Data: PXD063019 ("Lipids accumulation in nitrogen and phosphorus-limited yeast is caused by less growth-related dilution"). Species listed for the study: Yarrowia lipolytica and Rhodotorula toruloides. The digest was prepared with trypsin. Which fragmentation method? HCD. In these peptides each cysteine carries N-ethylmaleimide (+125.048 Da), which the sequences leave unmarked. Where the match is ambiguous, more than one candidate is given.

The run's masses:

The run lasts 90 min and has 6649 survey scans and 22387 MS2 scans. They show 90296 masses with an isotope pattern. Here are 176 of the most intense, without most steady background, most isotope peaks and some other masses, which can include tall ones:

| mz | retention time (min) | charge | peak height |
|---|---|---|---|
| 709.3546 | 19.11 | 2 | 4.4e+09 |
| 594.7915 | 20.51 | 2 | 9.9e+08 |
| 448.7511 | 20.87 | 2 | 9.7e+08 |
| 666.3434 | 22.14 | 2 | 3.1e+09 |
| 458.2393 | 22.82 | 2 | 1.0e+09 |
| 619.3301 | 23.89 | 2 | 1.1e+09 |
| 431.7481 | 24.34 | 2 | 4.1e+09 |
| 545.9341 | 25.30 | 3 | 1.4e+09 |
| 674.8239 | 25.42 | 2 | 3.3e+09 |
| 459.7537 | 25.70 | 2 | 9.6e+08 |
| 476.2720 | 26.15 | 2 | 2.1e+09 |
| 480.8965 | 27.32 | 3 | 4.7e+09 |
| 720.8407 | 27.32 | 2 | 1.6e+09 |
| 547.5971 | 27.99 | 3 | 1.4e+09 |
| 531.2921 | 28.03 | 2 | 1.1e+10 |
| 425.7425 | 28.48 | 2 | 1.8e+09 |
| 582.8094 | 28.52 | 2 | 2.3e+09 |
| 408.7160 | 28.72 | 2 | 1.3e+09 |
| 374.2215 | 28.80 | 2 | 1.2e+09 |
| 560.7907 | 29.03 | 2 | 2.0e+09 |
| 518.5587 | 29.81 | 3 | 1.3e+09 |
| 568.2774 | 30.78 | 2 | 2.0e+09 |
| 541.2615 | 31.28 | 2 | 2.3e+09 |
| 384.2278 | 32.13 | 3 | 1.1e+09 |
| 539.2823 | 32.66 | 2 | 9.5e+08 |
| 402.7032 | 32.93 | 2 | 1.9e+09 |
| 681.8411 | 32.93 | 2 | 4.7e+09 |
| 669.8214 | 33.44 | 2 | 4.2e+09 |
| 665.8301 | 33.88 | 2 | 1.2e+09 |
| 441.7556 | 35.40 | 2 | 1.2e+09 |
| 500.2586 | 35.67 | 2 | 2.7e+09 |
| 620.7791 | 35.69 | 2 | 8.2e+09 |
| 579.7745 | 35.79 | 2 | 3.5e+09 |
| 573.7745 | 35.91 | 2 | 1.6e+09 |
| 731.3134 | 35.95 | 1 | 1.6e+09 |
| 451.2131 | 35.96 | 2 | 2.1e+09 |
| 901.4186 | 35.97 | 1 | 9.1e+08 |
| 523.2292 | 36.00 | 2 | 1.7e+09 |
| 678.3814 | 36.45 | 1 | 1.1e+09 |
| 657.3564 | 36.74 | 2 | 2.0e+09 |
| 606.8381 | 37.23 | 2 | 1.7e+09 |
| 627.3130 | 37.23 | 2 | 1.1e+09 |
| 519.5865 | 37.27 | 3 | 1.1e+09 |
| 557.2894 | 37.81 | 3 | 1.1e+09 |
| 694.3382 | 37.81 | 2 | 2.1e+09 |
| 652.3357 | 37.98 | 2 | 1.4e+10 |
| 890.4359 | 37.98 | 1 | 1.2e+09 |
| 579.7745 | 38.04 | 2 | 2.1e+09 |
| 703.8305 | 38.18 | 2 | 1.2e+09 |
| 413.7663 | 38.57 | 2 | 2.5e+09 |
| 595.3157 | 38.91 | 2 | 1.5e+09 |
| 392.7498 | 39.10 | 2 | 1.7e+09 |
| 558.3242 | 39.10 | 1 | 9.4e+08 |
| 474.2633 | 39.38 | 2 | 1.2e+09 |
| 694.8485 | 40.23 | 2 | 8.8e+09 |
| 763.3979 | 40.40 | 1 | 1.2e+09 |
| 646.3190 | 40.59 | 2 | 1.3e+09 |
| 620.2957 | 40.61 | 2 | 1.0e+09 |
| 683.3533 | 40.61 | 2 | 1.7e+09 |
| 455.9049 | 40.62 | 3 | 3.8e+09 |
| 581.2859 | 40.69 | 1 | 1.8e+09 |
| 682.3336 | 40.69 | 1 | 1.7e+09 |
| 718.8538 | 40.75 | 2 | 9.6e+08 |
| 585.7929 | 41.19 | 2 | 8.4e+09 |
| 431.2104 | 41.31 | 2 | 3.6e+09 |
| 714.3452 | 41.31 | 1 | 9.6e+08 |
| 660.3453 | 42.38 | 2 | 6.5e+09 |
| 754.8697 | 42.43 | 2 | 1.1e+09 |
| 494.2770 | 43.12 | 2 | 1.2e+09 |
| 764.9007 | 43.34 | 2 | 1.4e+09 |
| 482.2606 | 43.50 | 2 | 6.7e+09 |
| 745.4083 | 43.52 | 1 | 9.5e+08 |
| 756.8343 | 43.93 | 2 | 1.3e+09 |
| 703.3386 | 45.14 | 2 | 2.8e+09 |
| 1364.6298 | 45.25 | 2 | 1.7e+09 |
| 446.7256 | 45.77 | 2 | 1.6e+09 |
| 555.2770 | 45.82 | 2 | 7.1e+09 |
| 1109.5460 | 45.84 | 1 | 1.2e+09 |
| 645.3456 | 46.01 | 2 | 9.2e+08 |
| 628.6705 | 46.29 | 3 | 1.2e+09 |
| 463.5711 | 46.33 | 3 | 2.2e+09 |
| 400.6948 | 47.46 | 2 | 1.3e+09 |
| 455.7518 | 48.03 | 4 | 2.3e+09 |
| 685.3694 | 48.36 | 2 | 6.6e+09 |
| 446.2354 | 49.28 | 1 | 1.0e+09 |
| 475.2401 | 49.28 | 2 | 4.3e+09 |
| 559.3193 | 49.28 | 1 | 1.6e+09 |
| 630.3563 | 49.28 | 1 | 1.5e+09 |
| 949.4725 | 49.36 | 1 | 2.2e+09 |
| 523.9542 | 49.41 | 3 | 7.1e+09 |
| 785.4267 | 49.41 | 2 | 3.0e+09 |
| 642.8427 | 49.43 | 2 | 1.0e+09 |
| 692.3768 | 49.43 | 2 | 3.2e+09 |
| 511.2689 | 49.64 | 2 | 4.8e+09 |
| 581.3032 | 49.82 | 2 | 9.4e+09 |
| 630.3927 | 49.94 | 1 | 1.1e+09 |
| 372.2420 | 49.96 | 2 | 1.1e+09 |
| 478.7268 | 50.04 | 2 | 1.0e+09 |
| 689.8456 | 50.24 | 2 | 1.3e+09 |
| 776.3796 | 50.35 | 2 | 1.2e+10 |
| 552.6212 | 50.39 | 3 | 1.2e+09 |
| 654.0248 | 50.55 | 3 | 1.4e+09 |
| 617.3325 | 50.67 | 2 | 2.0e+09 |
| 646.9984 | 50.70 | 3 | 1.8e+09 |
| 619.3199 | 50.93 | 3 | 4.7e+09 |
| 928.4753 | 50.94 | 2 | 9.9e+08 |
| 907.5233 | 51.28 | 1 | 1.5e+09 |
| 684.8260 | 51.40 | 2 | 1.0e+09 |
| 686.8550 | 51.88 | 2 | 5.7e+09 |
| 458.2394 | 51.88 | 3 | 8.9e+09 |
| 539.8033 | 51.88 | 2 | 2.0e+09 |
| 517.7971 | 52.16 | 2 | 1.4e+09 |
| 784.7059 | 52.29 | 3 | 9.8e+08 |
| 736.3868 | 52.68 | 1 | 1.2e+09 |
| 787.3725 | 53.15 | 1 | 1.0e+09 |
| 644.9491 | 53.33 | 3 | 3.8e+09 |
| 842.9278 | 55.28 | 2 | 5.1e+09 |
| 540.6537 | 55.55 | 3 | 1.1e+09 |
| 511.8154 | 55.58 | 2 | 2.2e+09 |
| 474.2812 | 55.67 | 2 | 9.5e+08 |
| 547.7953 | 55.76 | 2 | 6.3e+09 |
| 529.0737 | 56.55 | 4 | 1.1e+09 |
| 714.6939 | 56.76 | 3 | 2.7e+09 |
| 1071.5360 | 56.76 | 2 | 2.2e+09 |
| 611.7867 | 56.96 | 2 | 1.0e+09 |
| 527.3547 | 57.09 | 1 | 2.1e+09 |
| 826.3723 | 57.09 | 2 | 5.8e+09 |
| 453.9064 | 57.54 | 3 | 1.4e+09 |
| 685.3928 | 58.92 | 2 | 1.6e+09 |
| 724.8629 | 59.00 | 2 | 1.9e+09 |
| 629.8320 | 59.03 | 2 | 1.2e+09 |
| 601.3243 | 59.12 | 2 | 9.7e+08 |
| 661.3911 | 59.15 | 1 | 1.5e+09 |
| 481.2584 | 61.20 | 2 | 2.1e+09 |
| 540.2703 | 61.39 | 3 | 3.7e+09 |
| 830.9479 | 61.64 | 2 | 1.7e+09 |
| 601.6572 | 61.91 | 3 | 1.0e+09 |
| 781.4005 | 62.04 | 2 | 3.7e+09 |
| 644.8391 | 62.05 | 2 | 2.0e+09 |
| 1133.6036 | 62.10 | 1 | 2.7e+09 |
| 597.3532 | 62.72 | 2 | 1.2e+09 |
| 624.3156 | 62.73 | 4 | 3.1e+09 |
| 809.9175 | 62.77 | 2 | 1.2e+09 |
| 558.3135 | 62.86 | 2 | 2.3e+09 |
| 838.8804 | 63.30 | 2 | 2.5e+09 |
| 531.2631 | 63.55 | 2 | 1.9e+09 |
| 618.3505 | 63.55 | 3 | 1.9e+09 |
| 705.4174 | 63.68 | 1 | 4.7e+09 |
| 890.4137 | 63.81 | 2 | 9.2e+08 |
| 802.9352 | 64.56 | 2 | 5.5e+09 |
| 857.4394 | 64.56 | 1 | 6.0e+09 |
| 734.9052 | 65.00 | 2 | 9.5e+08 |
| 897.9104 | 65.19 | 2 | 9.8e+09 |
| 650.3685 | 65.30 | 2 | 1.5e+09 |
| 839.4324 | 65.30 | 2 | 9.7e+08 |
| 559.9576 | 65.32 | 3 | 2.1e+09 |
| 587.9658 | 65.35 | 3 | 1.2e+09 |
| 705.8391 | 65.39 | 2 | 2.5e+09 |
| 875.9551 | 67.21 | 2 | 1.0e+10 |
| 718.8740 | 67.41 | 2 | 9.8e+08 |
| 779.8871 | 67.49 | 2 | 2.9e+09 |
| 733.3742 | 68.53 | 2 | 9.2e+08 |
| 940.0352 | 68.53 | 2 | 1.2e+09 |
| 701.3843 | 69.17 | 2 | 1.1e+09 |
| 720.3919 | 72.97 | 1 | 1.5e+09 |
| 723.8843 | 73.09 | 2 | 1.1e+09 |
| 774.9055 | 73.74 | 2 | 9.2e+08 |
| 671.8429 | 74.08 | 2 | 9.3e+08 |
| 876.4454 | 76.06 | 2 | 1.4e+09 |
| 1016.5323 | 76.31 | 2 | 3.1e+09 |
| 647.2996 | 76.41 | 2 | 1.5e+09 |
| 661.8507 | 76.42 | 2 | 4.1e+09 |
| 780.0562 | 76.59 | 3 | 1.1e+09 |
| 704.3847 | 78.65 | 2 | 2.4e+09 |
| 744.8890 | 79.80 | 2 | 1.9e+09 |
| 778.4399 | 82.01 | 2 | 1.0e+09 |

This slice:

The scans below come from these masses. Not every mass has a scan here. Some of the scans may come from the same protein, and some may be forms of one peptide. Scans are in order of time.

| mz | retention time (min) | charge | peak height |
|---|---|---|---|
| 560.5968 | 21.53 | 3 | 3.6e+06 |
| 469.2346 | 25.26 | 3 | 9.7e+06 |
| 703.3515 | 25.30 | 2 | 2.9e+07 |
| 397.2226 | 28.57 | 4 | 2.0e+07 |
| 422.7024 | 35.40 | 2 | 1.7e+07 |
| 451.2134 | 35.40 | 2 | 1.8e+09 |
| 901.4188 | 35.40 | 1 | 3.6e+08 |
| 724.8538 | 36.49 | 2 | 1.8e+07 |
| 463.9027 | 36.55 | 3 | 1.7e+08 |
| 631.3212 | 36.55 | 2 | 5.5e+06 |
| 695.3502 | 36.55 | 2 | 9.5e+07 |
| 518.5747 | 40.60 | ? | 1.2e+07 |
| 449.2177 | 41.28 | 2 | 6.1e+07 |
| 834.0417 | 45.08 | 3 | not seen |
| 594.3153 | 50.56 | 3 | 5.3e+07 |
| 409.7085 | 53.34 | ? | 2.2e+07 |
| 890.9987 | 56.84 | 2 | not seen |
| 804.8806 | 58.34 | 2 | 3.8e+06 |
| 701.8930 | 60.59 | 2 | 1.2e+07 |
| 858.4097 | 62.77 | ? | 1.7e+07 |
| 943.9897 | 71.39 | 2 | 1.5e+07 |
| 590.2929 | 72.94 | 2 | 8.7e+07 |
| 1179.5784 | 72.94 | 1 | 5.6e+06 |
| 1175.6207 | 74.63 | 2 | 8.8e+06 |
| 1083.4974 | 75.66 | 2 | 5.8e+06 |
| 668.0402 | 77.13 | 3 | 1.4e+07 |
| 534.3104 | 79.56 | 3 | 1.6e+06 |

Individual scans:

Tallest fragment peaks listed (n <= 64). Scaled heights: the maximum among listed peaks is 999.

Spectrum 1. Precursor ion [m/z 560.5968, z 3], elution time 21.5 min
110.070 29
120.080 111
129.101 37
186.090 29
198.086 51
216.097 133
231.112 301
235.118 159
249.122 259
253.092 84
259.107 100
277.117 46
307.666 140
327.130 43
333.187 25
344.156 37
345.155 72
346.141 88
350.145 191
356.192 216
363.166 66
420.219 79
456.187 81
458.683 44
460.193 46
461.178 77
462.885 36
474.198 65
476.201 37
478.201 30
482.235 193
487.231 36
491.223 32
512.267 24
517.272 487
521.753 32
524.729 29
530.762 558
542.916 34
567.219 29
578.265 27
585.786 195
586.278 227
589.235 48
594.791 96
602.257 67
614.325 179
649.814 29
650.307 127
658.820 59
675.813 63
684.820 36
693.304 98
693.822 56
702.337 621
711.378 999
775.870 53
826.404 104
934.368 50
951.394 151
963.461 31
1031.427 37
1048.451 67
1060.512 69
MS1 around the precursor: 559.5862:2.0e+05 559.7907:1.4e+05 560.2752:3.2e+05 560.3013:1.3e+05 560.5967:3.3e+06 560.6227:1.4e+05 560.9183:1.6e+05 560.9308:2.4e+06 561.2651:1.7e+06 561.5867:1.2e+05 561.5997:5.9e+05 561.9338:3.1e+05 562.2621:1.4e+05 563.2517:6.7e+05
Ranking: {"EFSQQPHDPPPSASR": 0.99}
Protein: BY PROTMAP: gi|472586742|gb|EMS24261.1| DUF803 domain membrane protein [Rhodosporidium toruloides NP11] gi|647398156|emb|CDR41783.1| RHTO0S06e06216g1_1 [Rhodosporidium toruloides] (FGENESH: predicted gene_3.431, A0A0K3C8Q5)
Peak assignments: 110.070 (imm. H), 120.080 (imm. F), 198.086 (SQ-H2O internal), 216.097 (SQ internal), 235.118 (PH internal), 249.122 (a2), 253.092 (HD internal), 259.107 (b2-H2O), 277.117 (b2), 307.666 (y6++), 333.187 (y3), 344.156 (SQQ internal), 345.155 (FSQ-H2O internal), 346.141 (b3-H2O), 350.145 (PHD internal), 356.192 (y7++), 363.166 (FSQ internal), 420.219 (y4), 474.198 (b4-H2O), 476.201 (b8-H2O++), 478.201 (QPHD internal), 482.235 (y9++), 491.223 (FSQQ internal), 517.272 (y5), 521.753 (y10-H2O++), 524.729 (b9-H2O++), 530.762 (y10++), 585.786 (y11-H2O++), 586.278 (y11-NH3++), 594.791 (y11++), 602.257 (b5-H2O), 614.325 (y6), 649.814 (y12-H2O++), 650.307 (y12-NH3++), 658.820 (y12++), 693.822 (y13-NH3++), 702.337 (y13++), 711.378 (y7), 775.870 (y14++), 826.404 (y8), 951.394 (b8-H2O), 963.461 (y9), 1048.451 (b9-H2O), 1060.512 (y10)

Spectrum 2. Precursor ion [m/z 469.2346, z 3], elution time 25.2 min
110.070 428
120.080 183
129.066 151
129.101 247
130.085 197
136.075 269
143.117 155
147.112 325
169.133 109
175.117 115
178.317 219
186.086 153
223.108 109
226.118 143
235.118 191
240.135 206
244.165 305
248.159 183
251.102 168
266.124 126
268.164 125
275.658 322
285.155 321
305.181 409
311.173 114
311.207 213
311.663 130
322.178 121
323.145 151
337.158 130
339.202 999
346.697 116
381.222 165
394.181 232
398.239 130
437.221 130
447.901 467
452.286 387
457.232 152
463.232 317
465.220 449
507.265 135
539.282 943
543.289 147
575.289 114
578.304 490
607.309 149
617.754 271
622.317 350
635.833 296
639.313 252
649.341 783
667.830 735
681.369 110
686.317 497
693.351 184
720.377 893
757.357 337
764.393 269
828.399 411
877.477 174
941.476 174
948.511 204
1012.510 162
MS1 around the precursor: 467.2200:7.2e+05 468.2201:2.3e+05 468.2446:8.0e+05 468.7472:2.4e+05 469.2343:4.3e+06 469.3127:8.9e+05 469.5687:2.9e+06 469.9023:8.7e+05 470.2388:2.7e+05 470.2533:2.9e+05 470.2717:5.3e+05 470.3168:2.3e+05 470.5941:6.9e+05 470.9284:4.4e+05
Ranking: {"AGGAHAIAAM(+15.99)AYGTK": 0.99}
Protein: Histidine biosynthesis trifunctional protein (AAT19DRAFT_11646, A0A2S9ZW91)
Peak assignments: 110.070 (imm. H), 129.066 (b2), 129.101 (y1-H2O), 130.085 (y1-NH3), 136.075 (imm. Y), 147.112 (y1), 186.086 (b3), 248.159 (y2), 266.124 (GAH internal), 305.181 (y3), 323.145 (GGAH internal), 394.181 (b5), 437.221 (a6), 447.901 (precursor-CH4SO+++), 463.232 (precursor-H2O+++), 465.220 (b6), 539.282 (y5), 543.289 (y11-CH4SO++), 575.289 (y11++), 578.304 (b7), 622.317 (y6-CH4SO), 635.833 (y14-CH4SO++), 639.313 (y13++), 649.341 (b8), 667.830 (y14++), 686.317 (y6), 693.351 (y7-CH4SO), 720.377 (b9), 757.357 (y7), 764.393 (y8-CH4SO), 828.399 (y8), 877.477 (y9-CH4SO), 941.476 (y9), 948.511 (y10-CH4SO), 1012.510 (y10)

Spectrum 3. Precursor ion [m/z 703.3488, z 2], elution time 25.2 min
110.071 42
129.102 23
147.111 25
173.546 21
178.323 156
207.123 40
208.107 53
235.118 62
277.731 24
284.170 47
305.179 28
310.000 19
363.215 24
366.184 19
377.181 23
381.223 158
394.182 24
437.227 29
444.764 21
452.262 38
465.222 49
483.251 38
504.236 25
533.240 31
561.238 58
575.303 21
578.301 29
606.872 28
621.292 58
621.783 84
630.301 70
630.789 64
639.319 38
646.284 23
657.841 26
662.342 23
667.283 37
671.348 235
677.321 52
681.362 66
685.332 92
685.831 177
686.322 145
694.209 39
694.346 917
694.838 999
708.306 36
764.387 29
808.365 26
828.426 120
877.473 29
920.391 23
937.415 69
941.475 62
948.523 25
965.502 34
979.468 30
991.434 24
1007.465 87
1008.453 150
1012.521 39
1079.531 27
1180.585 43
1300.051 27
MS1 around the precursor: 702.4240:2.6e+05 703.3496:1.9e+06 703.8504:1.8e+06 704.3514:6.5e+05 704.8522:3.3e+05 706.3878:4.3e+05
The same neutral mass as scan 2, in a different charge state and at about the same time. Shared peaks include that scan's b6, b7, y1, y3, y6, y9, y10 and y13++.
Ranking: {"AGGAHAIAAM(+15.99)AYGTK": 0.95}
Protein: Histidine biosynthesis trifunctional protein (AAT19DRAFT_11646, A0A2S9ZW91)
Peak assignments: 110.071 (imm. H), 129.102 (y1-H2O), 147.111 (y1), 305.179 (y3), 394.182 (b5), 437.227 (a6), 465.222 (b6), 578.301 (b7), 621.292 (b14-H2O++), 630.301 (b14++), 639.319 (y13++), 671.348 (precursor-CH4SO++), 686.322 (y6), 694.346 (precursor-H2O++), 694.838 (precursor-NH3++), 877.473 (y9-CH4SO), 941.475 (y9), 1012.521 (y10)

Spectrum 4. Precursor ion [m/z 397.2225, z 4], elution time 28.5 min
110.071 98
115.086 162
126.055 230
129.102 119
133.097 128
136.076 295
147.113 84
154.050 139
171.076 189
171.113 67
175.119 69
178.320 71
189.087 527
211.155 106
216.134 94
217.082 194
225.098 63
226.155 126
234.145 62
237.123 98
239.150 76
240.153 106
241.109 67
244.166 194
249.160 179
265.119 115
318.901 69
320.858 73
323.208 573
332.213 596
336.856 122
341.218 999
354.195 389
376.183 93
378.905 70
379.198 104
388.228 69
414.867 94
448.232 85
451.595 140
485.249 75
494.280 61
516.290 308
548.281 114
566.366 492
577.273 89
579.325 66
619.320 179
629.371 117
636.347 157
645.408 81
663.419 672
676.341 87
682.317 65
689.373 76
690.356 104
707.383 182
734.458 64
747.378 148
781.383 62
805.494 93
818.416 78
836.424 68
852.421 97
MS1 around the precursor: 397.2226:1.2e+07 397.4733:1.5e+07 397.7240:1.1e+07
Ranking: {"SEQSHLVAAPPKPPK": 0.99}
Protein: Vacuolar transporter chaperone complex subunit 4 (AAT19DRAFT_13009, A0A2T0ADB3)
Peak assignments: 110.071 (imm. H), 129.102 (y1-H2O), 147.113 (y1), 171.113 (y3++), 189.087 (a2), 217.082 (b2), 225.098 (SH internal), 226.155 (y2-H2O), 244.166 (y2), 323.208 (y3-H2O), 332.213 (y6++), 341.218 (y3), 566.366 (y5), 663.419 (y6), 682.317 (b6), 734.458 (y7), 781.383 (b7), 805.494 (y8), 852.421 (b8)

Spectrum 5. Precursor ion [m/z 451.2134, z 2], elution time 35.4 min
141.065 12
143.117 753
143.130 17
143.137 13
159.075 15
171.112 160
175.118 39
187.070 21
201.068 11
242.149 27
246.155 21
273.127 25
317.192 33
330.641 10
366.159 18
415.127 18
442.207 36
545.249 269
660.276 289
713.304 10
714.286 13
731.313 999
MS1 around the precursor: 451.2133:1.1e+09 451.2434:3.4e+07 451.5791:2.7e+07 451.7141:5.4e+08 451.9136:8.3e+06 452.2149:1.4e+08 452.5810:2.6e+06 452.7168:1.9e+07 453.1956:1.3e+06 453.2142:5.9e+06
Ranking: {"GIADCAAR": 0.99}
Protein: ADP/ATP translocase (Rt10032_c19g6129, A0A511KP11)
Peak assignments: 143.117 (a2), 159.075 (AD-CO internal), 171.112 (b2), 175.118 (y1), 187.070 (AD internal), 242.149 (b3), 246.155 (y2), 273.127 (y4++), 317.192 (y3), 330.641 (y5++), 366.159 (y6++), 415.127 (ADC internal), 442.207 (precursor-H2O++), 545.249 (y4), 660.276 (y5), 713.304 (y6-H2O), 714.286 (y6-NH3), 731.313 (y6)

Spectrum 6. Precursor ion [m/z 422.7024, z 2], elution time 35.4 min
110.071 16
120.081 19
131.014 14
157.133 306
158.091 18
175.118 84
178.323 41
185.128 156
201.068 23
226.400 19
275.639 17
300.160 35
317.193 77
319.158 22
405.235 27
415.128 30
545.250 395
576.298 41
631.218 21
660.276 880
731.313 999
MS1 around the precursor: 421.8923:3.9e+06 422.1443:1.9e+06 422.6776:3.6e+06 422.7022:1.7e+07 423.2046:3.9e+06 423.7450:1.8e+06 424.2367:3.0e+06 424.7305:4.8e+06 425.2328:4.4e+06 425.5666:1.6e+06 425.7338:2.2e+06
Against scan 5, the neutral mass is about 57.02 Da lighter. The two peak together, so the shorter may have broken off the longer in the ion source. Shared peaks include scan 5's y1, y3, y4, y5 and y6. Moved by the same mass: scan 5's b3 to 185.128 (b2 here).
Ranking: {"IADCAAR": 0.99}
Protein: ADP/ATP translocase (Rt10032_c19g6129, A0A511KP11)
Peak assignments: 157.133 (a2), 158.091 (y1-NH3), 175.118 (y1), 185.128 (b2), 317.193 (y3), 415.128 (ADC internal), 545.250 (y4), 660.276 (y5), 731.313 (y6)

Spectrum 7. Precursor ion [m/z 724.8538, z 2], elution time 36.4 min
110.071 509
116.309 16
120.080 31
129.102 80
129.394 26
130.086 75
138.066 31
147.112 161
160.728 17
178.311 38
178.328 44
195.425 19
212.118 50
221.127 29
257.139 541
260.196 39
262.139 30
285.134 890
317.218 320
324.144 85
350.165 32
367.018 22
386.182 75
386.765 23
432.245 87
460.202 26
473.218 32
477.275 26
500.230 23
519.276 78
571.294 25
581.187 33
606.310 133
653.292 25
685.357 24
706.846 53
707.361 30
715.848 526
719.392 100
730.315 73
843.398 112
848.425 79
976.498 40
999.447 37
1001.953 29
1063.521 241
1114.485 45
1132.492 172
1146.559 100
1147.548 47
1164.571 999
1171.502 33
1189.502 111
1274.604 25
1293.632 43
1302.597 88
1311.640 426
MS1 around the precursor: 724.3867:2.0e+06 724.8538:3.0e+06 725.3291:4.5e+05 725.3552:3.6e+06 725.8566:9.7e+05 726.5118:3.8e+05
Ranking: {"HFTSQELSSDGLK": 0.99}
Protein: Histidine biosynthesis trifunctional protein (AAT19DRAFT_11646, A0A2S9ZW91) (or a close relative)
Peak assignments: 110.071 (imm. H), 120.080 (imm. F), 129.102 (y1-H2O), 130.086 (y1-NH3), 147.112 (y1), 257.139 (a2), 260.196 (y2), 285.134 (b2), 317.218 (y3), 386.182 (b3), 432.245 (y4), 473.218 (b4), 500.230 (b9-H2O++), 519.276 (y5), 606.310 (y6), 715.848 (precursor-H2O++), 719.392 (y7), 730.315 (b6), 843.398 (b7), 976.498 (y9), 999.447 (b9-H2O), 1063.521 (y10), 1114.485 (b10-H2O), 1132.492 (b10), 1146.559 (y11-H2O), 1147.548 (y11-NH3), 1164.571 (y11), 1171.502 (b11-H2O), 1189.502 (b11), 1274.604 (a12), 1293.632 (y12-H2O), 1302.597 (b12), 1311.640 (y12)

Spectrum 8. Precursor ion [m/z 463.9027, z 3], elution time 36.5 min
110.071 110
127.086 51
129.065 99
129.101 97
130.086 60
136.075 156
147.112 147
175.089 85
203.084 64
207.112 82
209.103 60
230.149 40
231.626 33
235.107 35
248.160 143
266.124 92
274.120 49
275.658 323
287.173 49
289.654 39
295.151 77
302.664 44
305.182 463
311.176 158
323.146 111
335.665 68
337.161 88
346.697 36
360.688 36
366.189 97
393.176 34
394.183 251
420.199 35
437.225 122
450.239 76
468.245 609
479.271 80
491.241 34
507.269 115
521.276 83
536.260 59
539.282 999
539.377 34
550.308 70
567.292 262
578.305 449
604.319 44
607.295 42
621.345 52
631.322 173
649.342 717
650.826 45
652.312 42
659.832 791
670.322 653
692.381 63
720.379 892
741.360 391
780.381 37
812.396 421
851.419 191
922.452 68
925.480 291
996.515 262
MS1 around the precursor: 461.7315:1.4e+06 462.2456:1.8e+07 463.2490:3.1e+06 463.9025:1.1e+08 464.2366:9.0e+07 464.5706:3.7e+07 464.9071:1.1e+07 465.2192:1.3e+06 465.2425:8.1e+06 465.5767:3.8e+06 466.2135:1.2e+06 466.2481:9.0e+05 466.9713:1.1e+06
Compared with scan 2, the neutral mass is about 16.00 Da lighter. Shared peaks include that scan's b5, b7, b8, b9, y1, y2, y3 and y5. Moved by the same mass: scan 2's y6 to 670.322, y7 to 741.360, y8 to 812.396, y9 to 925.480, y10 to 996.515.
Ranking: {"AGGAHAIAAMAYGTK": 0.99}
Protein: Histidine biosynthesis trifunctional protein (AAT19DRAFT_11646, A0A2S9ZW91)
Peak assignments: 110.071 (imm. H), 129.065 (b2), 129.101 (y1-H2O), 130.086 (y1-NH3), 136.075 (imm. Y), 147.112 (y1), 175.089 (AM-CO internal), 203.084 (AM internal), 207.112 (AY-CO internal), 209.103 (AH internal), 230.149 (y2-H2O), 235.107 (AY internal), 248.160 (y2), 266.124 (GAH internal), 274.120 (AAM internal), 287.173 (y3-H2O), 289.654 (b7++), 305.182 (y3), 323.146 (GGAH internal), 335.665 (y6++), 337.161 (GAHA internal), 360.688 (b9++), 366.189 (a5), 393.176 (AYGT internal), 394.183 (b5), 450.239 (y4-H2O), 468.245 (y4), 521.276 (y5-H2O), 539.282 (y5), 550.308 (a7), 567.292 (y11++), 578.305 (b7), 621.345 (a8), 631.322 (y13++), 649.342 (b8), 650.826 (y14-H2O++), 652.312 (y6-H2O), 659.832 (y14++), 670.322 (y6), 692.381 (a9), 720.379 (b9), 741.360 (y7), 812.396 (y8), 851.419 (b10), 922.452 (b11), 925.480 (y9), 996.515 (y10)

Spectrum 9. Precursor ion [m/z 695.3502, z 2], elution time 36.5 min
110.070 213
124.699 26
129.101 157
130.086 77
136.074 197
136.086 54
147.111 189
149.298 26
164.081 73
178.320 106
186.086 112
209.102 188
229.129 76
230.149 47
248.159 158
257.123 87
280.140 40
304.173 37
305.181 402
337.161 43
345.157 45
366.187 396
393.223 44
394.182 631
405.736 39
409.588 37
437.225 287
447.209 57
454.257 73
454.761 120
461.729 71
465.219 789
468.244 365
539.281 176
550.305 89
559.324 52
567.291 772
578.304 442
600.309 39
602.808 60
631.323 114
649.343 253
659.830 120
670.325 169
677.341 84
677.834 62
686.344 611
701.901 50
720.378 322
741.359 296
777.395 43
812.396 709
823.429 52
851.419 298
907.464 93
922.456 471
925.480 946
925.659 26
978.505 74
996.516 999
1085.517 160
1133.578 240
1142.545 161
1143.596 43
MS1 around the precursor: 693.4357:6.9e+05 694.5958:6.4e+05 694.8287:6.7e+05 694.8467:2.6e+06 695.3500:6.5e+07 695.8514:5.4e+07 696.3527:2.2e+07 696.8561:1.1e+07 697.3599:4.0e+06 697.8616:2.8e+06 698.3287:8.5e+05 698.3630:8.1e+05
Same neutral mass as scan 8, in a different charge state and at about the same time. The peaks in common include that scan's y6, y7, y8, y9, y10, y11++, y13++ and y14++.
Ranking: {"AGGAHAIAAMAYGTK": 0.99}
Protein: Histidine biosynthesis trifunctional protein (AAT19DRAFT_11646, A0A2S9ZW91)
Peak assignments: 110.070 (imm. H), 129.101 (y1-H2O), 130.086 (y1-NH3), 136.074 (imm. Y), 147.111 (y1), 186.086 (b3), 209.102 (AH internal), 229.129 (a4), 230.149 (y2-H2O), 248.159 (y2), 257.123 (b4), 280.140 (AHA internal), 305.181 (y3), 337.161 (GAHA internal), 345.157 (AAMA internal), 366.187 (a5), 393.223 (AHAI internal), 394.182 (b5), 437.225 (a6), 447.209 (b6-H2O), 461.729 (b11++), 465.219 (b6), 468.244 (y4), 539.281 (y5), 550.305 (a7), 567.291 (y11++), 578.304 (b7), 602.808 (y12++), 631.323 (y13++), 649.343 (b8), 659.830 (y14++), 670.325 (y6), 686.344 (precursor-H2O++), 720.378 (b9), 741.359 (y7), 812.396 (y8), 851.419 (b10), 907.464 (y9-H2O), 922.456 (b11), 925.480 (y9), 978.505 (y10-H2O), 996.516 (y10), 1085.517 (b12), 1133.578 (y11), 1142.545 (b13)

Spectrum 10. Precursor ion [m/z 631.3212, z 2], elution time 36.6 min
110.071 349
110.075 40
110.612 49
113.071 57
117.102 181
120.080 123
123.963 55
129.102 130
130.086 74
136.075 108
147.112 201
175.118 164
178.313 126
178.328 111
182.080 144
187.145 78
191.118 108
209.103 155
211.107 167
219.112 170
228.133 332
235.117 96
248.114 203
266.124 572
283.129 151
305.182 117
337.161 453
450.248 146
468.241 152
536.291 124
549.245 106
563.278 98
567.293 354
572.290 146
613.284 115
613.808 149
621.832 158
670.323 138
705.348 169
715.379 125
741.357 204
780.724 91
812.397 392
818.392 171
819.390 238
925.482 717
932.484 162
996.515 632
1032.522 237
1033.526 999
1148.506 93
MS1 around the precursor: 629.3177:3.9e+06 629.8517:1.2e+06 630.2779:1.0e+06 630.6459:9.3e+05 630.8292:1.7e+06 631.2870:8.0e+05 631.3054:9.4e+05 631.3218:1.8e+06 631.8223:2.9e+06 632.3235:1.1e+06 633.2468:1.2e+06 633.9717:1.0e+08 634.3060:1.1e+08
Compared with scan 9, this peptide measures about 128.06 Da lighter. The two peak together, so the shorter may have broken off the longer in the ion source. Recurring here: scan 9's y3, y4, y6, y7, y8, y9, y10 and y11++. Moved by the same mass: scan 9's b5 to 266.124 (b3 here), b6 to 337.161 (b4 here), b7 to 450.248 (b5 here).
Ranking: {"GAHAIAAMAYGTK": 0.99}
Protein: Histidine biosynthesis trifunctional protein (AAT19DRAFT_11646, A0A2S9ZW91)
Peak assignments: 110.071 (imm. H), 129.102 (y1-H2O), 130.086 (y1-NH3), 136.075 (imm. Y), 147.112 (y1), 209.103 (AH internal), 248.114 (b3-H2O), 266.124 (b3), 305.182 (y3), 337.161 (b4), 450.248 (b5), 468.241 (y4), 567.293 (y11++), 670.323 (y6), 705.348 (b8-H2O), 741.357 (y7), 812.397 (y8), 925.482 (y9), 996.515 (y10)

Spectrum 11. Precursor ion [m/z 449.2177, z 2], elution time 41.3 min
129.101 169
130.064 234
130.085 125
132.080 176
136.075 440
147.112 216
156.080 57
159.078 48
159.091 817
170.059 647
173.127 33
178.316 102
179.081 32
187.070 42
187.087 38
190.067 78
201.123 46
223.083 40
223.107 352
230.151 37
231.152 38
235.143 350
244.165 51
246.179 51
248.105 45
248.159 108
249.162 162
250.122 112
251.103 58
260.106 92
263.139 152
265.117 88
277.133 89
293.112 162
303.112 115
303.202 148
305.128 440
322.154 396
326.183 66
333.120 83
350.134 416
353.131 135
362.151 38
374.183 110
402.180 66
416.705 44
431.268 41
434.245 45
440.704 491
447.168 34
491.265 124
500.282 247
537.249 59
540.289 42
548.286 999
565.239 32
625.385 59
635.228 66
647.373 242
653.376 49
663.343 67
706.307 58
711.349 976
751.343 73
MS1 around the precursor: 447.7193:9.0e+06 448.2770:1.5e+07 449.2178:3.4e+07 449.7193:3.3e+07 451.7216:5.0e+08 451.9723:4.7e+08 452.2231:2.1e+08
Ranking: {"WYGGMGVK": 0.99}
Protein: Vacuolar transporter chaperone complex subunit 4 (AAT19DRAFT_13009, A0A2T0ADB3)
Peak assignments: 129.101 (y1-H2O), 130.085 (y1-NH3), 136.075 (imm. Y), 147.112 (y1), 159.091 (imm. W), 246.179 (y2), 303.112 (GGMG internal), 303.202 (y3), 322.154 (a2), 434.245 (y4), 440.704 (precursor-NH3++), 491.265 (y5), 548.286 (y6), 711.349 (y7)

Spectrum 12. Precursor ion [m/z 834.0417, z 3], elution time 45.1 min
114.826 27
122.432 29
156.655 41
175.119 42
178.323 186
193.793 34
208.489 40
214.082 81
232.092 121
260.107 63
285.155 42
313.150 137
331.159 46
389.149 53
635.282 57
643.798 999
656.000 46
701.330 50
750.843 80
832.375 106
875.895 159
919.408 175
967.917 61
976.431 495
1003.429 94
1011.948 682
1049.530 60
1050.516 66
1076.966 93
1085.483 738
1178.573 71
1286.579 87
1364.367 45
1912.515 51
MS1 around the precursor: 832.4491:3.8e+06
Ranking: {"SGSVFANSSYVDPYNEEEHGRR": 0.90}
Protein: BY PROTMAP: gi|472586742|gb|EMS24261.1| DUF803 domain membrane protein [Rhodosporidium toruloides NP11] gi|647398156|emb|CDR41783.1| RHTO0S06e06216g1_1 [Rhodosporidium toruloides] (FGENESH: predicted gene_3.431, A0A0K3C8Q5)
Peak assignments: 175.119 (y1), 214.082 (b3-H2O), 232.092 (b3), 313.150 (b4-H2O), 331.159 (b4), 635.282 (y10-NH3++), 643.798 (y10++), 750.843 (y12++), 832.375 (y13++), 875.895 (y14++), 919.408 (y15++), 967.917 (y16-NH3++), 976.431 (y16++), 1003.429 (y17-NH3++), 1011.948 (y17++), 1076.966 (y18-NH3++), 1085.483 (y18++), 1286.579 (y10)

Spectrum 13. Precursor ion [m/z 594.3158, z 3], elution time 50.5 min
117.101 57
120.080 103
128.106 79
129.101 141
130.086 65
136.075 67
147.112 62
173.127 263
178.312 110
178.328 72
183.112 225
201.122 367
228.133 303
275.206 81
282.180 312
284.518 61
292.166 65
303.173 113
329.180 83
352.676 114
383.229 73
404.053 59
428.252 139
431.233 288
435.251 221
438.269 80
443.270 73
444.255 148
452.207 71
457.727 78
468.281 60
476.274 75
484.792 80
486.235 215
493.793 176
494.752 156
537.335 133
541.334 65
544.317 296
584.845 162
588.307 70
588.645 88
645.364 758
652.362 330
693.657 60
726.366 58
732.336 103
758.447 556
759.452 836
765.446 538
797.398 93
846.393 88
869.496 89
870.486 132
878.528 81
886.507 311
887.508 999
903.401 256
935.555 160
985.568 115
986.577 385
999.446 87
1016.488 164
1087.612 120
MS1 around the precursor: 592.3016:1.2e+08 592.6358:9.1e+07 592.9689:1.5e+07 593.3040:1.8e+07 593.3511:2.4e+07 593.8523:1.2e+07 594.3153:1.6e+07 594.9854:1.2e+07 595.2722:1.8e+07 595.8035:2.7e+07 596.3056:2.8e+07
Ranking: {"GGGERQFNGLLDVYKK": 0.99}
Protein: ADP/ATP translocase (Rt10032_c19g6129, A0A511KP11)
Peak assignments: 120.080 (imm. F), 129.101 (y1-H2O), 130.086 (y1-NH3), 136.075 (imm. Y), 147.112 (y1), 275.206 (y2), 383.229 (y6++), 438.269 (y3), 452.207 (b9++), 468.281 (y8++), 537.335 (y4), 588.307 (precursor-H2O+++), 588.645 (precursor-NH3+++), 652.362 (y5), 732.336 (b7), 765.446 (y6), 846.393 (b8), 878.528 (y7), 903.401 (b9), 935.555 (y8), 999.446 (b10-NH3), 1016.488 (b10)

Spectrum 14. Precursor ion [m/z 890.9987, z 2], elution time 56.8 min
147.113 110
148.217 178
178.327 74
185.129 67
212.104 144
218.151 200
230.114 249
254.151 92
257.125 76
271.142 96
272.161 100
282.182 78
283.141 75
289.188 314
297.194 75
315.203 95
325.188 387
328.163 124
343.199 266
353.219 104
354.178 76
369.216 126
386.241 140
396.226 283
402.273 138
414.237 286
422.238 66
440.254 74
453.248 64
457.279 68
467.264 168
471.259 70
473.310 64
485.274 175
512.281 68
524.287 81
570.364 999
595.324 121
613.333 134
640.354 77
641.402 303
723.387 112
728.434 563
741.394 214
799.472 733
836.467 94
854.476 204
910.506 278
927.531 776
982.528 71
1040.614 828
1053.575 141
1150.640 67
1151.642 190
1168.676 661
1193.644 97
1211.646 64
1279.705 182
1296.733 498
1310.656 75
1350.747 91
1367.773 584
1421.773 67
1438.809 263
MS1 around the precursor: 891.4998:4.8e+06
Ranking: {"AASLAAQQLQASAPALAAK": 0.99}
Protein: BY PROTMAP: gi|472583875|gb|EMS21491.1| ARID/BRIGHT DNA-binding domain containing protein [Rhodosporidium toruloides NP11] gi|647403639|emb|CDR49728.1| RHTO0S31e00254g1_1 [Rhodosporidium toruloides] (FGENESH: predicted gene_16.57, A0A0K3CRP0)
Peak assignments: 147.113 (y1), 185.129 (LA internal), 212.104 (b3-H2O), 218.151 (y2), 230.114 (b3), 257.125 (QQ internal), 271.142 (AAQ internal), 272.161 (y3-NH3), 282.182 (PAL internal), 289.188 (y3), 315.203 (a4), 325.188 (b4-H2O), 328.163 (AQQ internal), 343.199 (b4), 353.219 (APAL internal), 386.241 (a5), 396.226 (b5-H2O), 402.273 (y4), 414.237 (b5), 457.279 (a6), 467.264 (b6-H2O), 473.310 (y5), 485.274 (b6), 570.364 (y6), 595.324 (b7-H2O), 613.333 (b7), 640.354 (y13-NH3++), 641.402 (y7), 723.387 (b8-H2O), 728.434 (y8), 741.394 (b8), 799.472 (y9), 836.467 (b9-H2O), 854.476 (b9), 910.506 (y10-NH3), 927.531 (y10), 982.528 (b10), 1040.614 (y11), 1053.575 (b11), 1151.642 (y12-NH3), 1168.676 (y12), 1193.644 (b13-H2O), 1211.646 (b13), 1279.705 (y13-NH3), 1296.733 (y13), 1350.747 (y14-NH3), 1367.773 (y14), 1421.773 (y15-NH3), 1438.809 (y15)

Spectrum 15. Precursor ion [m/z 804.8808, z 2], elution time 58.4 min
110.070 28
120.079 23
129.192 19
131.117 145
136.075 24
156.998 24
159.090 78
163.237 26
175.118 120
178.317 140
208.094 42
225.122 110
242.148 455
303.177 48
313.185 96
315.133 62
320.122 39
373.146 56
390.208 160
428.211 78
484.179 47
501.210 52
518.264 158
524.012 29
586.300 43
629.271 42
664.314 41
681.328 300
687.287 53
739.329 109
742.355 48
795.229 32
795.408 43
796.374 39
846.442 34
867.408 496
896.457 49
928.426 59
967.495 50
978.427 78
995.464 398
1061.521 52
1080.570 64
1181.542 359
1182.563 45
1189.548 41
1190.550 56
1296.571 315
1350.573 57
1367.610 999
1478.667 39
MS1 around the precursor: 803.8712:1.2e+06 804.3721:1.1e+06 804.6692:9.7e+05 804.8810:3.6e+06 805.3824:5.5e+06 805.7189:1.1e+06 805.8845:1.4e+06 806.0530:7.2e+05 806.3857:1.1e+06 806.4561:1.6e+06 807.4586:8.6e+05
Ranking: {"IQADWQWYQSQR": 0.99}
Protein: BY PROTMAP: gi|472583875|gb|EMS21491.1| ARID/BRIGHT DNA-binding domain containing protein [Rhodosporidium toruloides NP11] gi|647403639|emb|CDR49728.1| RHTO0S31e00254g1_1 [Rhodosporidium toruloides] (FGENESH: predicted gene_16.57, A0A0K3CRP0)
Peak assignments: 136.075 (imm. Y), 159.090 (imm. W), 175.118 (y1), 225.122 (b2-NH3), 242.148 (b2), 303.177 (y2), 313.185 (b3), 373.146 (ADW internal), 390.208 (y3), 428.211 (b4), 501.210 (QADW internal), 518.264 (y4), 681.328 (y5), 739.329 (y11-H2O++), 742.355 (b6), 867.408 (y6), 928.426 (b7), 978.427 (y7-NH3), 995.464 (y7), 1181.542 (y8), 1296.571 (y9), 1350.573 (y10-NH3), 1367.610 (y10)

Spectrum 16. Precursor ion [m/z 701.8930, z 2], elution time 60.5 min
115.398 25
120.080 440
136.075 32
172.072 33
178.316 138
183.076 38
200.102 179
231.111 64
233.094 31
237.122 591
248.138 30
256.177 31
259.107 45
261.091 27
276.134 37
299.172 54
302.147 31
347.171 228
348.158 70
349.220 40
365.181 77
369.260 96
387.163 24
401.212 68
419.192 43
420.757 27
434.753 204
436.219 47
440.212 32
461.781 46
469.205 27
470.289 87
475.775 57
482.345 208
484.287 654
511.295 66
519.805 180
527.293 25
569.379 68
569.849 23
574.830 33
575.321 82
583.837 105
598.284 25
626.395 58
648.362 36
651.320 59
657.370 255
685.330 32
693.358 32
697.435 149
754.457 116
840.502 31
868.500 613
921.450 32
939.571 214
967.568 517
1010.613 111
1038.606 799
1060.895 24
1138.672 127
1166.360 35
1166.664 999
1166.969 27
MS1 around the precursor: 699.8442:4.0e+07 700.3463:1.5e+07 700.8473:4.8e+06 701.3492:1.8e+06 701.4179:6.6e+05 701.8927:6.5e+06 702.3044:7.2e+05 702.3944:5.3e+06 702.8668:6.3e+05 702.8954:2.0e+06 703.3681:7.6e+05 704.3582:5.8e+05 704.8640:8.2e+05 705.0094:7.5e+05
Ranking: none found

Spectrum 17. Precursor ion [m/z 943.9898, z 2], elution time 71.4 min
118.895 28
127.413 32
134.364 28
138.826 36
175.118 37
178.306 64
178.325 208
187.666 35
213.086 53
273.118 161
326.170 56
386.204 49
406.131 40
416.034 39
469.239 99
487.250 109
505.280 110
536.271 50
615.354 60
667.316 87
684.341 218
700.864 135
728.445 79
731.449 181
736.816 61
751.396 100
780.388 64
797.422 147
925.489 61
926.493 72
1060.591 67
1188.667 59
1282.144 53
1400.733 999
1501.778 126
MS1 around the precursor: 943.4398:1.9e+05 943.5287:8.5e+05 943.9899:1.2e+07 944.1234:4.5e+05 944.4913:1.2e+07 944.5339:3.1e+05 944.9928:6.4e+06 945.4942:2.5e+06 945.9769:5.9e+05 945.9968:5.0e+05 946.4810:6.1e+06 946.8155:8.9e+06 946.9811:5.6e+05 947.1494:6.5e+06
Ranking: {"SGQLTPDQFNALAQQIR": 0.99}
Protein: BY PROTMAP: gi|472583875|gb|EMS21491.1| ARID/BRIGHT DNA-binding domain containing protein [Rhodosporidium toruloides NP11] gi|647403639|emb|CDR49728.1| RHTO0S31e00254g1_1 [Rhodosporidium toruloides] (FGENESH: predicted gene_16.57, A0A0K3CRP0)
Peak assignments: 175.118 (y1), 213.086 (PD internal), 273.118 (b3), 386.204 (b4), 469.239 (b5-H2O), 487.250 (b5), 615.354 (y5), 700.864 (y12++), 728.445 (y6), 751.396 (y13++), 1060.591 (y9), 1188.667 (y10), 1400.733 (y12), 1501.778 (y13)

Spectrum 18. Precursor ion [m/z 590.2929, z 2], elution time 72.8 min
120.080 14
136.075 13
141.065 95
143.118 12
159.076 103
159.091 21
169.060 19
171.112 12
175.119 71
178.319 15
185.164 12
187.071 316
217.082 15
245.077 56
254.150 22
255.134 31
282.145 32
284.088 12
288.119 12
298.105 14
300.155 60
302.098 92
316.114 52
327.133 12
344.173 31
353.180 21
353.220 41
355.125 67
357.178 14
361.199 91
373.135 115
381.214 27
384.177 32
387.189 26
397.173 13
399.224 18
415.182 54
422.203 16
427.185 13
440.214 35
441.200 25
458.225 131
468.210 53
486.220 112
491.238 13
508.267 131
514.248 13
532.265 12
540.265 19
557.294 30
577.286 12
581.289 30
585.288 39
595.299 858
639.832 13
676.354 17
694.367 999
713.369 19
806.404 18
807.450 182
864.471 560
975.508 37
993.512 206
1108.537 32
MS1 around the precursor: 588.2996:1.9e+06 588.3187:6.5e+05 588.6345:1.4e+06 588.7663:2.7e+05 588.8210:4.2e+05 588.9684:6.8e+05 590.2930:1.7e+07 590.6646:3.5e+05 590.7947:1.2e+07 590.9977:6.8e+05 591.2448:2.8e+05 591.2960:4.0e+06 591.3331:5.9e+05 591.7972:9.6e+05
Ranking: {"ADEGLVSFWR": 0.99}
Protein: ADP/ATP translocase (Rt10032_c19g6129, A0A511KP11)
Peak assignments: 120.080 (imm. F), 143.118 (GL-CO internal), 159.076 (a2), 159.091 (imm. W), 169.060 (b2-H2O), 171.112 (GL internal), 175.119 (y1), 187.071 (b2), 217.082 (DE-CO internal), 245.077 (DE internal), 282.145 (EGL-H2O internal), 284.088 (DEG-H2O internal), 288.119 (a3), 298.105 (b3-H2O), 300.155 (EGL internal), 302.098 (DEG internal), 316.114 (b3), 344.173 (y2-NH3), 355.125 (b4-H2O), 361.199 (y2), 373.135 (b4), 399.224 (EGLV internal), 415.182 (DEGL internal), 458.225 (a5), 468.210 (b5-H2O), 486.220 (b5), 491.238 (y3-NH3), 508.267 (y3), 557.294 (a6), 577.286 (y4-H2O), 581.289 (precursor-H2O++), 585.288 (b6), 595.299 (y4), 676.354 (y5-H2O), 694.367 (y5), 807.450 (y6), 864.471 (y7), 975.508 (y8-H2O), 993.512 (y8), 1108.537 (y9)

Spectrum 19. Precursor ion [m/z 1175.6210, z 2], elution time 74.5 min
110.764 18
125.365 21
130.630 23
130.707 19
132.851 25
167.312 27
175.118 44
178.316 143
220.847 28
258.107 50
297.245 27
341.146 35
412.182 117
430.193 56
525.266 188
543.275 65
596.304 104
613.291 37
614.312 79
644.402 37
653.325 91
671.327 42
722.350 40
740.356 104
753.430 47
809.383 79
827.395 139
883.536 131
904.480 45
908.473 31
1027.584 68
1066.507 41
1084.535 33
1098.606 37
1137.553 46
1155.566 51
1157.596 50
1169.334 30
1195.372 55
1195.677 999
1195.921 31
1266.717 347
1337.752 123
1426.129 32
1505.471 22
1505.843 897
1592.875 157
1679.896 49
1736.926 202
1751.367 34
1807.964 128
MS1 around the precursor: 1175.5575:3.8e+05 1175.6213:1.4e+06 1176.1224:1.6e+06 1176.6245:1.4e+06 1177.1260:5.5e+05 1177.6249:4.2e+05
Ranking: {"DAAATIAGSSPAAAPAGSPAATLAALR": 0.99}
Protein: BY PROTMAP: gi|472583875|gb|EMS21491.1| ARID/BRIGHT DNA-binding domain containing protein [Rhodosporidium toruloides NP11] gi|647403639|emb|CDR49728.1| RHTO0S31e00254g1_1 [Rhodosporidium toruloides] (FGENESH: predicted gene_16.57, A0A0K3CRP0)
Peak assignments: 175.118 (y1), 258.107 (b3), 412.182 (b5-H2O), 430.193 (b5), 525.266 (b6-H2O), 543.275 (b6), 596.304 (b7-H2O), 614.312 (b7), 644.402 (y6), 653.325 (b8-H2O), 671.327 (b8), 740.356 (b9-H2O), 753.430 (y17++), 827.395 (b10-H2O), 883.536 (y9), 904.480 (y21++), 1027.584 (y11), 1066.507 (b13-H2O), 1084.535 (b13), 1137.553 (b14-H2O), 1155.566 (b14), 1195.677 (y13), 1266.717 (y14), 1337.752 (y15), 1505.843 (y17), 1592.875 (y18), 1679.896 (y19), 1736.926 (y20), 1807.964 (y21)

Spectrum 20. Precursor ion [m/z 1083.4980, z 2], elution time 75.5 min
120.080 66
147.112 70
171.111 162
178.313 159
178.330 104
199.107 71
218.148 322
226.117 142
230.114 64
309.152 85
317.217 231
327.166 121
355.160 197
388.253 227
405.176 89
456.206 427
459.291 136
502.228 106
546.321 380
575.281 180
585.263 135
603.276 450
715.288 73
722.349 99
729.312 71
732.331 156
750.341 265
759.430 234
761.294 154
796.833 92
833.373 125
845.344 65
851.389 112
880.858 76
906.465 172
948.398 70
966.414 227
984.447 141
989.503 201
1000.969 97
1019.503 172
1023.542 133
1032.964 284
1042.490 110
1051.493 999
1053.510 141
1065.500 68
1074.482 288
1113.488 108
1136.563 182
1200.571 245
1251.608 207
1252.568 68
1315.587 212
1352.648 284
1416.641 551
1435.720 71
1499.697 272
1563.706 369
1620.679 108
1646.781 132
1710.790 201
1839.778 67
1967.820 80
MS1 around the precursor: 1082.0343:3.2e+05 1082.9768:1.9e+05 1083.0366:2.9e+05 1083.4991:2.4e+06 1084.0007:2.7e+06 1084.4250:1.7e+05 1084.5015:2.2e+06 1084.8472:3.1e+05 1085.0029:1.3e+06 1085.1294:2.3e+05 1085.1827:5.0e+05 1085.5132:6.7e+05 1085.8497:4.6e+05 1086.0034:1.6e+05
Ranking: {"TPQEFFTDFM(+15.99)M(+15.99)GGVSAAVAK": 0.99}
Protein: ADP/ATP translocase (Rt10032_c19g6129, A0A511KP11)
Peak assignments: 120.080 (imm. F), 147.112 (y1), 171.111 (a2), 199.107 (b2), 218.148 (y2), 226.117 (PQ internal), 230.114 (SAA internal), 309.152 (b3-H2O), 317.217 (y3), 327.166 (b3), 355.160 (PQE internal), 388.253 (y4), 405.176 (QEF internal), 456.206 (b4), 459.291 (y5), 502.228 (PQEF internal), 546.321 (y6), 575.281 (a5), 585.263 (b5-H2O), 603.276 (b5), 722.349 (a6), 732.331 (b6-H2O), 750.341 (b6), 759.430 (y9), 833.373 (b7-H2O), 851.389 (b7), 906.465 (y10), 948.398 (b8-H2O), 966.414 (b8), 984.447 (y18++), 989.503 (y11-CH4SO), 1000.969 (y19-CH4SO++), 1032.964 (y19++), 1051.493 (precursor-CH4SO++), 1053.510 (y11), 1074.482 (precursor-H2O++), 1113.488 (b9), 1136.563 (y12-CH4SO), 1200.571 (y12), 1315.587 (y13), 1352.648 (y14-CH4SO), 1416.641 (y14), 1563.706 (y15), 1620.679 (b14), 1646.781 (y16-CH4SO), 1710.790 (y16)

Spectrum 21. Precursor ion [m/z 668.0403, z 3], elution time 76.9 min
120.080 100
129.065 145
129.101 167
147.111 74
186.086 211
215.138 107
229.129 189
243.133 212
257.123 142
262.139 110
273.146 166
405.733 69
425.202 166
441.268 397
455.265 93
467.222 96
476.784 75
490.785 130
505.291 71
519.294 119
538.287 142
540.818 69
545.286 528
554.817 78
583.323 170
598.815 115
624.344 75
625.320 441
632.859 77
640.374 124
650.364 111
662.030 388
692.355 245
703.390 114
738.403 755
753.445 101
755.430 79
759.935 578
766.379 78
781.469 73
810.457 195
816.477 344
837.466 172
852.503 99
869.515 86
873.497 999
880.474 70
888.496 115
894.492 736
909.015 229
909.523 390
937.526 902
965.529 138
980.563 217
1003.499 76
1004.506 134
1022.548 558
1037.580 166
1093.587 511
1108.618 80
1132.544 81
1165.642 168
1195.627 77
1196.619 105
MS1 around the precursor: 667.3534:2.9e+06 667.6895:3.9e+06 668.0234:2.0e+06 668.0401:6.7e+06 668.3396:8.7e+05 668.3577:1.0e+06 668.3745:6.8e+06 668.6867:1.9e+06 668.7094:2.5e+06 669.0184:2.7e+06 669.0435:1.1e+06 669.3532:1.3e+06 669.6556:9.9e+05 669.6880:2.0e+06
Ranking: {"GAGANILRGVAGAGVLSLYDK": 0.99}
Protein: ADP/ATP translocase (Rt10032_c19g6129, A0A511KP11)
Peak assignments: 129.065 (b2), 129.101 (y1-H2O), 147.111 (y1), 186.086 (b3), 229.129 (a4), 257.123 (b4), 262.139 (y2), 405.733 (b9++), 425.202 (y3), 455.265 (b10++), 467.222 (b6-NH3), 490.785 (b11++), 519.294 (b12++), 538.287 (y4), 554.817 (b13++), 583.323 (b14++), 624.344 (b15-NH3++), 625.320 (y5), 632.859 (b15++), 662.030 (precursor-H2O+++), 703.390 (y14++), 738.403 (y6), 759.935 (y15++), 810.457 (b9), 816.477 (y16++), 837.466 (y7), 873.497 (y17++), 894.492 (y8), 909.015 (y18++), 909.523 (b10), 937.526 (y19++), 965.529 (y9), 980.563 (b11), 1022.548 (y10), 1037.580 (b12), 1093.587 (y11), 1108.618 (b13), 1165.642 (b14)

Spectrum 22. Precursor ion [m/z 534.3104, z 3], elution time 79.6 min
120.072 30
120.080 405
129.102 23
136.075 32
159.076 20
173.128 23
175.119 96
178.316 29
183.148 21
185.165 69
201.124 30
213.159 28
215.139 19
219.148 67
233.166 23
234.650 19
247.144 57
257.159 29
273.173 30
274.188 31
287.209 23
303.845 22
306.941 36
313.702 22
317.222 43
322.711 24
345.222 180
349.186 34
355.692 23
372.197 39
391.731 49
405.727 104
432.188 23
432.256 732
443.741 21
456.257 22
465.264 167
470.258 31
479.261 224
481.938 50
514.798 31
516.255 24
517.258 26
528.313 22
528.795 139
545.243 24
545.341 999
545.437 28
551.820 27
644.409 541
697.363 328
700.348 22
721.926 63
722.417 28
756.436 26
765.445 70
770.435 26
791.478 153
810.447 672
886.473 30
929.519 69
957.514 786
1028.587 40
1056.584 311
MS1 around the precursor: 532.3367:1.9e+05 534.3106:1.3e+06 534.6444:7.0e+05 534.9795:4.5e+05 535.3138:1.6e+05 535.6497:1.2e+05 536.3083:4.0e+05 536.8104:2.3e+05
Ranking: {"ASGRPLDLFVLSAVR": 0.99}
Protein: Histidine biosynthesis trifunctional protein (AAT19DRAFT_11646, A0A2S9ZW91)
Peak assignments: 120.080 (imm. F), 159.076 (b2), 173.128 (LS-CO internal), 175.119 (y1), 185.165 (VL-CO internal), 201.124 (LS internal), 213.159 (VL internal), 219.148 (FV-CO internal), 247.144 (FV internal), 257.159 (y2-NH3), 273.173 (y5++), 274.188 (y2), 313.702 (y6-H2O++), 322.711 (y6++), 345.222 (y3), 349.186 (b7++), 372.197 (b4), 405.727 (b8++), 432.256 (y4), 470.258 (b9-H2O++), 479.261 (b9++), 528.795 (b10++), 545.341 (y5), 644.409 (y6), 697.363 (b7), 721.926 (y13++), 756.436 (y14-H2O++), 765.445 (y14++), 791.478 (y7), 810.447 (b8), 929.519 (a9), 957.514 (b9), 1028.587 (a10), 1056.584 (b10)

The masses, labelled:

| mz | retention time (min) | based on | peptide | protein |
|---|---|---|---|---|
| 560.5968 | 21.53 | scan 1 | EFSQQPHDPPPSASR | BY PROTMAP: gi|472586742|gb|EMS24261.1| DUF803 domain membrane protein [Rhodosporidium toruloides NP11] gi|647398156|emb|CDR41783.1| RHTO0S06e06216g1_1 [Rhodosporidium toruloides] (A0A0K3C8Q5) |
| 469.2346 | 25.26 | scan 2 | AGGAHAIAAM(+15.99)AYGTK | Histidine biosynthesis trifunctional protein (A0A2S9ZW91) |
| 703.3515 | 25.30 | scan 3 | AGGAHAIAAM(+15.99)AYGTK | Histidine biosynthesis trifunctional protein (A0A2S9ZW91) |
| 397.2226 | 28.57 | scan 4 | SEQSHLVAAPPKPPK | Vacuolar transporter chaperone complex subunit 4 (A0A2T0ADB3) |
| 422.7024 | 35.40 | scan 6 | IADCAAR | ADP/ATP translocase (A0A511KP11) |
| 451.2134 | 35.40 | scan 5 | GIADCAAR | ADP/ATP translocase (A0A511KP11) |
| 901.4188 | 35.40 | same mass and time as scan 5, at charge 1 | GIADCAAR | ADP/ATP translocase (A0A511KP11) |
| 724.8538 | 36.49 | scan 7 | HFTSQELSSDGLK | Histidine biosynthesis trifunctional protein (A0A2S9ZW91) (or a close relative) |
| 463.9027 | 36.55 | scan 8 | AGGAHAIAAMAYGTK | Histidine biosynthesis trifunctional protein (A0A2S9ZW91) |
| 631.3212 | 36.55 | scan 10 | GAHAIAAMAYGTK | Histidine biosynthesis trifunctional protein (A0A2S9ZW91) |
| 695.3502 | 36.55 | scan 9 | AGGAHAIAAMAYGTK | Histidine biosynthesis trifunctional protein (A0A2S9ZW91) |
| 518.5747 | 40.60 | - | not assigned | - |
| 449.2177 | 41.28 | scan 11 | WYGGMGVK | Vacuolar transporter chaperone complex subunit 4 (A0A2T0ADB3) |
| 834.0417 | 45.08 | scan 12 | SGSVFANSSYVDPYNEEEHGRR | BY PROTMAP: gi|472586742|gb|EMS24261.1| DUF803 domain membrane protein [Rhodosporidium toruloides NP11] gi|647398156|emb|CDR41783.1| RHTO0S06e06216g1_1 [Rhodosporidium toruloides] (A0A0K3C8Q5) |
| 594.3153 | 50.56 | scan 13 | GGGERQFNGLLDVYKK | ADP/ATP translocase (A0A511KP11) |
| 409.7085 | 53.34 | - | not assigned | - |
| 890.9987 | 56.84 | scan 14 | AASLAAQQLQASAPALAAK | BY PROTMAP: gi|472583875|gb|EMS21491.1| ARID/BRIGHT DNA-binding domain containing protein [Rhodosporidium toruloides NP11] gi|647403639|emb|CDR49728.1| RHTO0S31e00254g1_1 [Rhodosporidium toruloides] (A0A0K3CRP0) |
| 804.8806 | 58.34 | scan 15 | IQADWQWYQSQR | BY PROTMAP: gi|472583875|gb|EMS21491.1| ARID/BRIGHT DNA-binding domain containing protein [Rhodosporidium toruloides NP11] gi|647403639|emb|CDR49728.1| RHTO0S31e00254g1_1 [Rhodosporidium toruloides] (A0A0K3CRP0) |
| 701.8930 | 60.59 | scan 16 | not assigned | - |
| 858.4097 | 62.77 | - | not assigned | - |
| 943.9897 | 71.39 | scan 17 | SGQLTPDQFNALAQQIR | BY PROTMAP: gi|472583875|gb|EMS21491.1| ARID/BRIGHT DNA-binding domain containing protein [Rhodosporidium toruloides NP11] gi|647403639|emb|CDR49728.1| RHTO0S31e00254g1_1 [Rhodosporidium toruloides] (A0A0K3CRP0) |
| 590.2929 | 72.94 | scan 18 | ADEGLVSFWR | ADP/ATP translocase (A0A511KP11) |
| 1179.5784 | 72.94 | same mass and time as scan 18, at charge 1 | ADEGLVSFWR | ADP/ATP translocase (A0A511KP11) |
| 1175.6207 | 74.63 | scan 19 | DAAATIAGSSPAAAPAGSPAATLAALR | BY PROTMAP: gi|472583875|gb|EMS21491.1| ARID/BRIGHT DNA-binding domain containing protein [Rhodosporidium toruloides NP11] gi|647403639|emb|CDR49728.1| RHTO0S31e00254g1_1 [Rhodosporidium toruloides] (A0A0K3CRP0) |
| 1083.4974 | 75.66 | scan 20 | TPQEFFTDFM(+15.99)M(+15.99)GGVSAAVAK | ADP/ATP translocase (A0A511KP11) |
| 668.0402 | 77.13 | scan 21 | GAGANILRGVAGAGVLSLYDK | ADP/ATP translocase (A0A511KP11) |
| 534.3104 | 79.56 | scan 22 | ASGRPLDLFVLSAVR | Histidine biosynthesis trifunctional protein (A0A2S9ZW91) |

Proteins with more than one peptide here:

- Scans 1 and 12: 2 peptides of BY PROTMAP: gi|472586742|gb|EMS24261.1| DUF803 domain membrane protein [Rhodosporidium toruloides NP11] gi|647398156|emb|CDR41783.1| RHTO0S06e06216g1_1 [Rhodosporidium toruloides] (FGENESH: predicted gene_3.431, A0A0K3C8Q5). These scans cover residues 557-578 and 622-636 of its 711 residues.
- Scans 2, 3, 7, 8, 9, 10 and 22: 4 peptides of Histidine biosynthesis trifunctional protein (AAT19DRAFT_11646, A0A2S9ZW91). These scans cover residues 140-154, 624-638 and 832-844 of its 878 residues. 1 of the peptides could also come from a close relative.
- Scans 4 and 11: 2 peptides of Vacuolar transporter chaperone complex subunit 4 (AAT19DRAFT_13009, A0A2T0ADB3). These scans cover residues 317-324 and 625-639 of its 829 residues.
- Scans 5, 6, 13, 18, 20 and 21: 6 peptides of ADP/ATP translocase (Rt10032_c19g6129, A0A511KP11). These scans cover residues 7-26, 57-64, 67-76, 154-169 and 277-297 of its 312 residues.
- Scans 14, 15, 17 and 19: 4 peptides of BY PROTMAP: gi|472583875|gb|EMS21491.1| ARID/BRIGHT DNA-binding domain containing protein [Rhodosporidium toruloides NP11] gi|647403639|emb|CDR49728.1| RHTO0S31e00254g1_1 [Rhodosporidium toruloides] (FGENESH: predicted gene_16.57, A0A0K3CRP0). These scans cover residues 116-132, 275-286, 603-621 and 854-880 of its 1136 residues.